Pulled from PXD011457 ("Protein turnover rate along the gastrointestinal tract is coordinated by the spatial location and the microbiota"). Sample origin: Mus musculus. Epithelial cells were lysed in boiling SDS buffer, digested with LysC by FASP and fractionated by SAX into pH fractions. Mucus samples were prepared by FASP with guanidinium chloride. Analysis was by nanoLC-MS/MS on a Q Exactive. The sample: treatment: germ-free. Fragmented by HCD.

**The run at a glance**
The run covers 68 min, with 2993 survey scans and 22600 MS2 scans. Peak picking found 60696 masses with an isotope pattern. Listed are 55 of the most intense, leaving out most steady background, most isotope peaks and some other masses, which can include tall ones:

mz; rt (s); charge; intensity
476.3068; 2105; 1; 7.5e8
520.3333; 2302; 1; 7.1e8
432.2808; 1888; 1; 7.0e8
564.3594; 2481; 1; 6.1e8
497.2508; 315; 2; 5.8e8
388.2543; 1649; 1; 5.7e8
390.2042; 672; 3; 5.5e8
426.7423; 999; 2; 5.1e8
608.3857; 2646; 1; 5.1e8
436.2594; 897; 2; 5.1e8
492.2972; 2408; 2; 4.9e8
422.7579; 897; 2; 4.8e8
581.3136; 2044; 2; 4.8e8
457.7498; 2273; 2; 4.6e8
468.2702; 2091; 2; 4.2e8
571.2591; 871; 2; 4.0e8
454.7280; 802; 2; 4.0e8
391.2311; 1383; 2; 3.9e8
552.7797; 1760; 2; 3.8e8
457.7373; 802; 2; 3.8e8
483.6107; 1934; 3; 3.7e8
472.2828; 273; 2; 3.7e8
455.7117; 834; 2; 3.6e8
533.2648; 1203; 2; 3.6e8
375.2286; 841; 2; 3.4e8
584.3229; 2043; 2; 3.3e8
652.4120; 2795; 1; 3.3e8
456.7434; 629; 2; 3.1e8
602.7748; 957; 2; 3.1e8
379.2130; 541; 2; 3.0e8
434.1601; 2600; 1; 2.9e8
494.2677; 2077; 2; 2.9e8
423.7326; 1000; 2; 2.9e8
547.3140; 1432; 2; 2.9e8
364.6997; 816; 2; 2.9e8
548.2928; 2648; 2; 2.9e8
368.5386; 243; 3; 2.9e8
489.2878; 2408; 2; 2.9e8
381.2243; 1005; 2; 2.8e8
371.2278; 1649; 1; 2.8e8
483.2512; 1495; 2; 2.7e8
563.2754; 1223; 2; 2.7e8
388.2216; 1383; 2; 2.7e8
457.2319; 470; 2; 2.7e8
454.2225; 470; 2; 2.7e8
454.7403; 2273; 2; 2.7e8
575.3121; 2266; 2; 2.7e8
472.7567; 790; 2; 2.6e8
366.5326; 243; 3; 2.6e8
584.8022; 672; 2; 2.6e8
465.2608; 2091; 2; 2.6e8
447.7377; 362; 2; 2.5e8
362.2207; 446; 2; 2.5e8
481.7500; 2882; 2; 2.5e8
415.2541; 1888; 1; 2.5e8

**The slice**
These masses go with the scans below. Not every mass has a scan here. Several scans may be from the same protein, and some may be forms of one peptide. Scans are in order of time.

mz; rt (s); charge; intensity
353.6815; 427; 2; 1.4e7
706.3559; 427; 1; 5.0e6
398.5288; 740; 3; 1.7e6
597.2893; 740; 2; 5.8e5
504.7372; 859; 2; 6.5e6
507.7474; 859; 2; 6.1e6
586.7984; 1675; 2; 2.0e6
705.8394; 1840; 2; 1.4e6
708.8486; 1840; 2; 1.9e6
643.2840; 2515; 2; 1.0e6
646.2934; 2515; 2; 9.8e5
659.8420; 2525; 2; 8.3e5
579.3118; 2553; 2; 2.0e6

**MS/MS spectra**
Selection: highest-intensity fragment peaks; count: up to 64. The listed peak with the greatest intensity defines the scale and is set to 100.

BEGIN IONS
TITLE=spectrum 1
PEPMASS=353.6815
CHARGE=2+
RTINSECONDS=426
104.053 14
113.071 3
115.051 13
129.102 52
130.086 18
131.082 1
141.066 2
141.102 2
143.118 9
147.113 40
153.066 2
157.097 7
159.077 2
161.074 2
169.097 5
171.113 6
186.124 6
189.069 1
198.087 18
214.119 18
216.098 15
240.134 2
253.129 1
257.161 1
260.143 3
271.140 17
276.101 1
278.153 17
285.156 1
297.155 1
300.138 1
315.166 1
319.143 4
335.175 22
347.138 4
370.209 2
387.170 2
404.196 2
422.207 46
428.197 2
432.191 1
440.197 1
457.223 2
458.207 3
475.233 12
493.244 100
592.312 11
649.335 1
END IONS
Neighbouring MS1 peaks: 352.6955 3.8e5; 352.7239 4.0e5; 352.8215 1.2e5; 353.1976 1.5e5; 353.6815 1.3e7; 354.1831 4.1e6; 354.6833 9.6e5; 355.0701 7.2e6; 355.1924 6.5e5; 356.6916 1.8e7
Peptide call: GGVASGMK, confident, 99%
From: Villin-1 (Vil1, Q62468) (or a close relative)
Ions assigned:
- immonium M, 104.05
- b(2), 115.05
- y(1)-H2O, 129.10
- y(1)-NH3, 130.09
- internal AS-CO, 131.08
- internal AS-H2O, 141.07
- internal VA-CO, 143.12
- y(1), 147.11
- internal GV, 157.10
- internal AS, 159.08
- internal GM-CO, 161.07
- internal VA, 171.11
- a(3), 186.12
- internal GM, 189.07
- internal ASG-H2O, 198.09
- b(3), 214.12
- internal ASG, 216.10
- a(4), 257.16
- y(2)-H2O, 260.14
- internal SGM, 276.10
- y(2), 278.15
- b(4), 285.16
- internal GVAS, 315.17
- y(3), 335.18
- internal ASGM, 347.14
- y(4)-H2O, 404.20
- y(4), 422.21
- y(5)-H2O, 475.23
- y(5), 493.24
- y(6), 592.31
- y(7), 649.34

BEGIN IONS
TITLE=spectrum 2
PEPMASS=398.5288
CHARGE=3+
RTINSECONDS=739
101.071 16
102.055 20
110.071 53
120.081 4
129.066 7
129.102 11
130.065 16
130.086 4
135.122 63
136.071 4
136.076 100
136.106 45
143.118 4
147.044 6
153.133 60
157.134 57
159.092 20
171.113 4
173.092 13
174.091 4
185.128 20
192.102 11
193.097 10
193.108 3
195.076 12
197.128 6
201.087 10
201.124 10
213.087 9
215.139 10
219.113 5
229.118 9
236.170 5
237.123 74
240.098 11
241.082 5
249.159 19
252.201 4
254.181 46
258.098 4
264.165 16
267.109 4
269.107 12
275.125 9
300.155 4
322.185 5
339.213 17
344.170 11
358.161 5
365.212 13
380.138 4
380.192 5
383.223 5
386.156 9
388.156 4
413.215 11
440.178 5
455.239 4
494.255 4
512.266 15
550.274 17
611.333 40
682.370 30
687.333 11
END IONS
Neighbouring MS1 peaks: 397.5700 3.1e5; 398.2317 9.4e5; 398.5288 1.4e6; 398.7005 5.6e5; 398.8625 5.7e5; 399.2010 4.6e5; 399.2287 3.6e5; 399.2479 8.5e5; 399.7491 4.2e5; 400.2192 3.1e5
Peptide call: TYLEHHMEK[Label:13C(6)], fairly confident, 95%
From: Arsenite methyltransferase (As3mt, Q91WU5)
Ions assigned:
- immonium E, 102.06
- immonium H, 110.07
- y(1)-H2O, 135.12
- immonium Y, 136.08
- y(1)-NH3, 136.11
- y(1), 153.13
- a(2), 237.12
- y(2)-H2O, 264.17
- y(5)^2+, 344.17
- internal LEH, 380.19
- y(3), 413.22
- y(4), 550.27
- y(5), 687.33

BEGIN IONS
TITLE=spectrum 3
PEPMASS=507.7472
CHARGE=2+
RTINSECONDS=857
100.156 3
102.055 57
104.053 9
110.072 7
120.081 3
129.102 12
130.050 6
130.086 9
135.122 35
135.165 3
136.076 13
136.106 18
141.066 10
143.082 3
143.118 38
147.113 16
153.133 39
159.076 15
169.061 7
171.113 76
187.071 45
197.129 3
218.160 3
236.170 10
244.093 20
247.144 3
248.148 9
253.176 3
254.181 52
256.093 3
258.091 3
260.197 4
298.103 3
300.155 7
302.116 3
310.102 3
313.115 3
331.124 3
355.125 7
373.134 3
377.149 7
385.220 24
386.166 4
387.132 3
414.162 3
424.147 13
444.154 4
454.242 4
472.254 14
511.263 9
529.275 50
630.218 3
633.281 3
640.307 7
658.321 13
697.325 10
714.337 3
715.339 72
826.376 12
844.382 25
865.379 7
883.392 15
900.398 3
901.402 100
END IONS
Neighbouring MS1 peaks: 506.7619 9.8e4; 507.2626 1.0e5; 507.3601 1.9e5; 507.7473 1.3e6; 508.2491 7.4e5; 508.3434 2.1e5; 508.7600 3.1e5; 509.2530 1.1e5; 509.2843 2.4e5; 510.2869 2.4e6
Peptide call: LGEGEGSMTK[Label:13C(6)], confident, 99%
From: Sorting nexin-5 (Snx5, Q9D8U8) (or a close relative)
Ions assigned:
- immonium E, 102.06
- immonium M, 104.05
- y(1)-H2O, 135.12
- y(1)-NH3, 136.11
- a(2), 143.12
- y(1), 153.13
- internal GE-CO, 159.08
- internal GE-H2O, 169.06
- b(2), 171.11
- internal GE, 187.07
- y(2)-H2O, 236.17
- internal GEG, 244.09
- y(2), 254.18
- b(3), 300.16
- internal GEGS, 331.12
- internal GEGE, 373.13
- internal GSMT, 377.15
- y(3), 385.22
- y(4)-H2O, 454.24
- y(4), 472.25
- y(5)-H2O, 511.26
- y(5), 529.28
- y(6)-H2O, 640.31
- y(6), 658.32
- y(7)-H2O, 697.33
- y(7), 715.34
- y(8)-H2O, 826.38
- y(8), 844.38
- y(9)-H2O, 883.39
- y(9), 901.40

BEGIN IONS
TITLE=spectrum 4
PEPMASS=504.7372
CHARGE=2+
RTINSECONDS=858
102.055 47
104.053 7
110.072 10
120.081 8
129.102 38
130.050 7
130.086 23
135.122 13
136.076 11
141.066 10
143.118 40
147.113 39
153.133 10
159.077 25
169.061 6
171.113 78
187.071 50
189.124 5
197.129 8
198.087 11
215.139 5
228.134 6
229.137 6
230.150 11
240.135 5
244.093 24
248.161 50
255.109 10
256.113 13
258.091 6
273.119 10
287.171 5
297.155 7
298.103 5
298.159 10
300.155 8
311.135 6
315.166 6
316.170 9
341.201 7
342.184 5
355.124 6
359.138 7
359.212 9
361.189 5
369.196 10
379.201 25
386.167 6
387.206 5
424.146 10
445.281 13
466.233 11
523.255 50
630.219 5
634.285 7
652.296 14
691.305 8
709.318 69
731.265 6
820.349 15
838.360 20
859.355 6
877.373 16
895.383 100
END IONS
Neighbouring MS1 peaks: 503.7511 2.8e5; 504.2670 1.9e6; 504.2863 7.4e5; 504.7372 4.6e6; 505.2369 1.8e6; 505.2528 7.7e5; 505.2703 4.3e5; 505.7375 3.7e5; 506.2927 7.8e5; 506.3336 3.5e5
Relative to scan 3, the neutral mass is about 6.02 Da lighter. Recurring here: scan 3's b(2) and b(3). Moved by the same mass: that scan's y(1) to 147.11, y(2) to 248.16, y(3) to 379.20, y(4) to 466.23, y(5) to 523.26.
Peptide call: LGEGEGSMTK, confident, 99%
From: Sorting nexin-5 (Snx5, Q9D8U8) (or a close relative)
Ions assigned:
- immonium E, 102.06
- immonium M, 104.05
- y(1)-H2O, 129.10
- y(1)-NH3, 130.09
- a(2), 143.12
- y(1), 147.11
- internal GE-CO, 159.08
- internal GE-H2O, 169.06
- b(2), 171.11
- internal GE, 187.07
- y(2)-H2O, 230.15
- internal GEG, 244.09
- y(2), 248.16
- b(3), 300.16
- y(3)-H2O, 361.19
- y(3), 379.20
- y(4), 466.23
- y(5), 523.26
- y(6)-H2O, 634.29
- y(6), 652.30
- y(7)-H2O, 691.31
- y(7), 709.32
- y(8)-H2O, 820.35
- y(8), 838.36
- y(9)-H2O, 877.37
- y(9), 895.38

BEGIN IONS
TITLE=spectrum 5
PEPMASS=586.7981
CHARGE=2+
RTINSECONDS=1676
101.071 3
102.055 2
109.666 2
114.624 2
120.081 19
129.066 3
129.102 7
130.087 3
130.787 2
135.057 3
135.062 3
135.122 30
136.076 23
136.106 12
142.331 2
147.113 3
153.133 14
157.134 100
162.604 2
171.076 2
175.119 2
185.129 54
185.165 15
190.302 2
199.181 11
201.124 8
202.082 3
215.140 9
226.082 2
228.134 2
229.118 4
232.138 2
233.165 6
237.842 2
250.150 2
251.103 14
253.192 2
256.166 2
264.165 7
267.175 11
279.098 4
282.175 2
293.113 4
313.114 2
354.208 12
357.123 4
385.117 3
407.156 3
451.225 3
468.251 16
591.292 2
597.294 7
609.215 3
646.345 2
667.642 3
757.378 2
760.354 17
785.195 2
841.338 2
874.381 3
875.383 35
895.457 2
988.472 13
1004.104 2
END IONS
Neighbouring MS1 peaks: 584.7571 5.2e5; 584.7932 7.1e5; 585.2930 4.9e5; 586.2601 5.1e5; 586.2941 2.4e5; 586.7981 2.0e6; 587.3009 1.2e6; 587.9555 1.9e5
Peptide call: ALIDYENSNK[Label:13C(6)], confident, 99%
From: Sorting nexin-5 (Snx5, Q9D8U8)
Ions assigned:
- immonium E, 102.06
- y(1)-H2O, 135.12
- immonium Y, 136.08
- y(1)-NH3, 136.11
- y(1), 153.13
- a(2), 157.13
- b(2), 185.13
- internal ID-CO, 201.12
- internal NS, 202.08
- internal ID, 229.12
- y(2)-NH3, 250.15
- internal DY-CO, 251.10
- y(2), 267.18
- internal DY, 279.10
- internal YE, 293.11
- y(3), 354.21
- internal YEN, 407.16
- y(4)-NH3, 451.23
- y(4), 468.25
- y(5), 597.29
- y(6), 760.35
- y(7), 875.38
- y(8), 988.47

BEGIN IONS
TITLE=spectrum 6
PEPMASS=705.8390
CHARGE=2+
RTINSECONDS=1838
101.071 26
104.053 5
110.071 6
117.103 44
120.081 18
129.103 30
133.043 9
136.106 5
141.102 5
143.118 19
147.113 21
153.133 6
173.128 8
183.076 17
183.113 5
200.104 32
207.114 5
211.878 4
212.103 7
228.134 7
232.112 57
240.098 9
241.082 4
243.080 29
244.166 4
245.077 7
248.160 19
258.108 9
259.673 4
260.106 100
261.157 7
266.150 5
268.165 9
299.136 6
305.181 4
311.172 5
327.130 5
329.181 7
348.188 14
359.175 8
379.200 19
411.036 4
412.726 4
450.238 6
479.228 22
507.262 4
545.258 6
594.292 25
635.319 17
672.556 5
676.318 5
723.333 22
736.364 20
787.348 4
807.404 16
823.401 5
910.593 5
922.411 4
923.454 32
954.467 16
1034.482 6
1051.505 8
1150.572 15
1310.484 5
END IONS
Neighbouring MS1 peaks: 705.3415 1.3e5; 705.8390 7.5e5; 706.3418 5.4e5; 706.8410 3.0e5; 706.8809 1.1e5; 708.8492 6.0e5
Peptide call: AQQEFATGVMSNK, confident, 99%
From: Secretory carrier-associated membrane protein 1 (Scamp1, Q8K021)
Ions assigned:
- immonium Q, 101.07
- immonium M, 104.05
- immonium F, 120.08
- y(1)-H2O, 129.10
- y(1), 147.11
- b(2)-NH3, 183.08
- b(2), 200.10
- y(2), 261.16
- internal ATGV, 329.18
- y(3), 348.19
- y(4), 479.23
- y(6), 635.32
- y(7), 736.36
- y(8), 807.40
- y(9), 954.47
Further peaks fit a co-eluting peptide: VC[Carbamidomethyl]VQTVESGAMTK (2+), giving y(2) 248.16, b(2) 260.11, b(3) 359.18, y(3) 379.20, y(4) 450.24, y(5) 507.26, y(6) 594.29, y(7) 723.33, y(9) 923.45, y(10) 1051.51, y(11) 1150.57

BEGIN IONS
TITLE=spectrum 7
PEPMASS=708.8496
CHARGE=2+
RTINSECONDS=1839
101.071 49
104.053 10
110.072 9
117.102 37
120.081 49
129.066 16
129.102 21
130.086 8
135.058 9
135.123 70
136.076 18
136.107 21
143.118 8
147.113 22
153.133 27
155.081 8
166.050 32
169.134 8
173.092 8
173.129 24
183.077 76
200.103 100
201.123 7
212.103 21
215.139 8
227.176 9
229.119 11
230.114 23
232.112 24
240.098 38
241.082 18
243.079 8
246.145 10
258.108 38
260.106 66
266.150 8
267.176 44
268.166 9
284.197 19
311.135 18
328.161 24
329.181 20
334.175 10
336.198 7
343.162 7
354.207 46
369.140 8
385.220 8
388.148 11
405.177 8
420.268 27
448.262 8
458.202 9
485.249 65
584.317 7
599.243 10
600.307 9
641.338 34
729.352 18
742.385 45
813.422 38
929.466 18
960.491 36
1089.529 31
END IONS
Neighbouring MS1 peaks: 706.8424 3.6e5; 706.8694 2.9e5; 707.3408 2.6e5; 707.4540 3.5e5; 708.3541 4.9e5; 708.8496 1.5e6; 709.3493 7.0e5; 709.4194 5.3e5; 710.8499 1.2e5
Compared with scan 6, the neutral mass is about 6.02 Da heavier. Shared peaks include scan 6's b(2). Moved by the same mass: that scan's y(1) to 153.13, y(2) to 267.18, y(3) to 354.21, y(4) to 485.25, y(6) to 641.34.
Peptide call: AQQEFATGVMSNK[Label:13C(6)], confident, 99%
From: Secretory carrier-associated membrane protein 1 (Scamp1, Q8K021)
Ions assigned:
- immonium Q, 101.07
- immonium M, 104.05
- immonium F, 120.08
- y(1)-H2O, 135.12
- y(1)-NH3, 136.11
- y(1), 153.13
- internal AT-H2O, 155.08
- internal AT, 173.09
- b(2)-NH3, 183.08
- b(2), 200.10
- internal ATG-H2O, 212.10
- internal ATG, 230.11
- internal QE-H2O, 240.10
- internal QE, 258.11
- y(2), 267.18
- b(3)-NH3, 311.14
- b(3), 328.16
- internal ATGV, 329.18
- y(3)-H2O, 336.20
- y(3), 354.21
- internal QEF, 405.18
- y(4), 485.25
- y(5), 584.32
- y(6), 641.34
- y(7), 742.39
- y(8), 813.42
- y(9), 960.49
- y(10), 1089.53

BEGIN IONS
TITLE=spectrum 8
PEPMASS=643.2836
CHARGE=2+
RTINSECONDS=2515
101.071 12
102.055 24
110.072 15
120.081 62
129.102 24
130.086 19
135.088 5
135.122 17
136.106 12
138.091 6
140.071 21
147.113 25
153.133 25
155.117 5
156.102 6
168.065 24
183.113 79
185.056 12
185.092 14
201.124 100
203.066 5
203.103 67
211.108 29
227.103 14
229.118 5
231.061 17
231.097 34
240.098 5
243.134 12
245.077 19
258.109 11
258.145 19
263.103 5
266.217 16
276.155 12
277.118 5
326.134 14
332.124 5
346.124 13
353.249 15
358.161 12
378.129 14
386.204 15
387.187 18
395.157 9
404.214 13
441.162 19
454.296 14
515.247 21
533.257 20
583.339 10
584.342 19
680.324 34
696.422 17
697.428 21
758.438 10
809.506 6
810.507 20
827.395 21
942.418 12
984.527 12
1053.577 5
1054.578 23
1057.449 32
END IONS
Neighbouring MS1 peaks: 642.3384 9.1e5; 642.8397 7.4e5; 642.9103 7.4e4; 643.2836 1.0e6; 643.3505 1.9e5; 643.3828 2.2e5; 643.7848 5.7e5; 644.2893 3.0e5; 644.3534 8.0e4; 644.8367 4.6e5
Peptide call: EVDDFFEQEK, confident, 99%
From: Sorting nexin-5 (Snx5, Q9D8U8)
Ions assigned:
- immonium Q, 101.07
- a(1), 102.06
- immonium F, 120.08
- y(1)-H2O, 129.10
- y(1)-NH3, 130.09
- y(1), 147.11
- a(2), 201.12
- internal DD-CO, 203.07
- b(2)-H2O, 211.11
- b(2), 229.12
- internal DD, 231.06
- internal EQ-H2O, 240.10
- internal EQ, 258.11
- y(2)-H2O, 258.15
- internal DF, 263.10
- y(2), 276.16
- internal FE, 277.12
- b(3)-H2O, 326.13
- internal DDF, 378.13
- y(3)-H2O, 386.20
- y(3)-NH3, 387.19
- y(3), 404.21
- b(4)-H2O, 441.16
- y(4)-H2O, 515.25
- y(4), 533.26
- y(5), 680.32
- y(6), 827.40
- y(7), 942.42
- y(8), 1057.45

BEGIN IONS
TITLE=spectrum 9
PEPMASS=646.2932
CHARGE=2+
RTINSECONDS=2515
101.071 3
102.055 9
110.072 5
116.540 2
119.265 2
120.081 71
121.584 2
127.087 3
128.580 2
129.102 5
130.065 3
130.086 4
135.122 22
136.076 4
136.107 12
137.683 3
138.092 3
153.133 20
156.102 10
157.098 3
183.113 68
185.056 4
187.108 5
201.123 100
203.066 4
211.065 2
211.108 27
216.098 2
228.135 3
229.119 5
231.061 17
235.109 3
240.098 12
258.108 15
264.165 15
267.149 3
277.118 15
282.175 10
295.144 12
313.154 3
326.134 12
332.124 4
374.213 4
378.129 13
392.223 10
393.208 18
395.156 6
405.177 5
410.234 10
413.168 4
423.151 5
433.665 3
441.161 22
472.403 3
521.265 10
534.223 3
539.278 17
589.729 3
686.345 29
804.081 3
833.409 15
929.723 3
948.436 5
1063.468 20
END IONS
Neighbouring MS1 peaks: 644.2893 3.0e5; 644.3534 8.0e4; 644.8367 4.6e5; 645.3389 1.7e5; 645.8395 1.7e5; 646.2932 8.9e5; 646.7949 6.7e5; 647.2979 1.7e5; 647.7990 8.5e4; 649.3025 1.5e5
Against scan 8, the neutral mass is about 6.02 Da heavier. Shared peaks include that scan's b(2). Moved by the same mass: that scan's y(1) to 153.13, y(2) to 282.18, y(3) to 410.23, y(4) to 539.28, y(5) to 686.35.
Peptide call: EVDDFFEQEK[Label:13C(6)], confident, 99%
From: Sorting nexin-5 (Snx5, Q9D8U8)
Ions assigned:
- immonium Q, 101.07
- a(1), 102.06
- immonium F, 120.08
- y(1)-H2O, 135.12
- y(1)-NH3, 136.11
- y(1), 153.13
- a(2), 201.12
- internal DD-CO, 203.07
- b(2)-H2O, 211.11
- b(2), 229.12
- internal DD, 231.06
- internal EQ-H2O, 240.10
- internal EQ, 258.11
- y(2)-H2O, 264.17
- internal FF-CO, 267.15
- internal FE, 277.12
- y(2), 282.18
- internal FF, 295.14
- b(3)-H2O, 326.13
- internal DDF, 378.13
- y(3)-H2O, 392.22
- y(3)-NH3, 393.21
- internal FEQ, 405.18
- y(3), 410.23
- b(4)-H2O, 441.16
- y(4)-H2O, 521.27
- internal FEQE, 534.22
- y(4), 539.28
- y(5), 686.35
- y(6), 833.41
- y(7), 948.44
- y(8), 1063.47

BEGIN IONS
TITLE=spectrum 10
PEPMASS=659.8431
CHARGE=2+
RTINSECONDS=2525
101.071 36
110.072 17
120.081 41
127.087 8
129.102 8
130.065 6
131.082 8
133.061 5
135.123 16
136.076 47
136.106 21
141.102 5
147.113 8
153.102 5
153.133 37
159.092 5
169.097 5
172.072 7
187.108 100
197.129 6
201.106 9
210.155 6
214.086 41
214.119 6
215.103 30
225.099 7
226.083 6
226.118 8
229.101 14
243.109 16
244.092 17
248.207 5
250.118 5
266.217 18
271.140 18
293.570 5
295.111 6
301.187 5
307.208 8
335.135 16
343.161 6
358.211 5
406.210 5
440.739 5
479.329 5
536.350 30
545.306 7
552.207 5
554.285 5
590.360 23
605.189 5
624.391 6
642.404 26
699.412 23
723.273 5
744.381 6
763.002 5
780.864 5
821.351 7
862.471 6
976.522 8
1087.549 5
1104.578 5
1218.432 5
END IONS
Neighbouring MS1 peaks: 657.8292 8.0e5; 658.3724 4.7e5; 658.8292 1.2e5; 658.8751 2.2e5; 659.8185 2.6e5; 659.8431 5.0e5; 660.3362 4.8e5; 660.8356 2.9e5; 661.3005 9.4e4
Peptide call: DVQNYYGNVLK[Label:13C(6)], confident, 99%
From: Arsenite methyltransferase (As3mt, Q91WU5)
Ions assigned:
- immonium Q, 101.07
- y(1)-H2O, 135.12
- immonium Y, 136.08
- y(1)-NH3, 136.11
- y(1), 153.13
- internal GN, 172.07
- a(2), 187.11
- internal NV, 214.12
- b(2), 215.10
- internal QN, 243.11
- y(2)-H2O, 248.21
- y(2), 266.22
- internal GNV, 271.14
- internal YGN, 335.14
- b(3), 343.16
- y(4), 479.33
- y(5), 536.35
- y(6), 699.41
- y(7), 862.47
- y(8), 976.52
- y(9)-NH3, 1087.55
- y(9), 1104.58

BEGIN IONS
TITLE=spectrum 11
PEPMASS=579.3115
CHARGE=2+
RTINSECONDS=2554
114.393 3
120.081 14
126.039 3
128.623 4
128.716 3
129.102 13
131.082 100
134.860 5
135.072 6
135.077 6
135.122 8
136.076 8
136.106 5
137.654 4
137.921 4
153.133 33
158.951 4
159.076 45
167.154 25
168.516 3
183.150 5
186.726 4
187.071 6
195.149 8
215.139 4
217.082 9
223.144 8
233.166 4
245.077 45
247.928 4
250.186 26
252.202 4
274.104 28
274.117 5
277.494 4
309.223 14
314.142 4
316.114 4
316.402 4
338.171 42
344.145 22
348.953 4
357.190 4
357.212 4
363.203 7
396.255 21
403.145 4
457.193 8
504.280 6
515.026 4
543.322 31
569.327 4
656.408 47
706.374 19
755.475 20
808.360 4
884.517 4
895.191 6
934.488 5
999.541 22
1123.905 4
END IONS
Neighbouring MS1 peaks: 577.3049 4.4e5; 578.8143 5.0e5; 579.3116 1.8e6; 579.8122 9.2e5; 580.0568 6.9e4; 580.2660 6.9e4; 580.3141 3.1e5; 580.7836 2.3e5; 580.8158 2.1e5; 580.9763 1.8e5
Peptide call: SADEVLFSGVK[Label:13C(6)], confident, 99%
From: Sorting nexin-5 (Snx5, Q9D8U8)
Ions assigned:
- immonium F, 120.08
- a(2), 131.08
- y(1)-H2O, 135.12
- y(1)-NH3, 136.11
- y(1), 153.13
- b(2), 159.08
- internal AD, 187.07
- internal DE-CO, 217.08
- internal DE, 245.08
- y(2), 252.20
- b(3), 274.10
- y(3), 309.22
- internal ADE, 316.11
- internal DEV, 344.15
- y(4), 396.26
- b(4), 403.15
- y(5), 543.32
- y(6), 656.41
- y(7), 755.48
- y(8), 884.52
- y(9), 999.54

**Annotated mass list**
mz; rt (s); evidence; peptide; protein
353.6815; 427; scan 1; GGVASGMK; Vil1 (or a close relative)
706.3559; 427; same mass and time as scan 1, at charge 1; GGVASGMK; Vil1 (or a close relative)
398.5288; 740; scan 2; TYLEHHMEK[Label:13C(6)]; As3mt
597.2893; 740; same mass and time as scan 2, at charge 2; TYLEHHMEK[Label:13C(6)]; As3mt
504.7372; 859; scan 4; LGEGEGSMTK; Snx5 (or a close relative)
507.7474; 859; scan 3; LGEGEGSMTK[Label:13C(6)]; Snx5 (or a close relative)
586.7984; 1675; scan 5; ALIDYENSNK[Label:13C(6)]; Snx5
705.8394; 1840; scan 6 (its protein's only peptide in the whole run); AQQEFATGVMSNK; Scamp1 (rests on one peptide)
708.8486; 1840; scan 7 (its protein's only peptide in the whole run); AQQEFATGVMSNK[Label:13C(6)]; Scamp1 (rests on one peptide)
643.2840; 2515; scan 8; EVDDFFEQEK; Snx5
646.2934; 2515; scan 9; EVDDFFEQEK[Label:13C(6)]; Snx5
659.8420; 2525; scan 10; DVQNYYGNVLK[Label:13C(6)]; As3mt
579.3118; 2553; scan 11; SADEVLFSGVK[Label:13C(6)]; Snx5

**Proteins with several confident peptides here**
- Scans 2 and 10: 2 peptides of Arsenite methyltransferase (As3mt, Q91WU5). These scans cover residues 13-23 and 114-122 of its 376 residues.
- Scans 3, 4, 5, 8, 9 and 11: 4 peptides of Sorting nexin-5 (Snx5, Q9D8U8). These scans cover residues 109-118, 193-213 and 315-324 of its 404 residues. 1 of the peptides could also come from a close relative.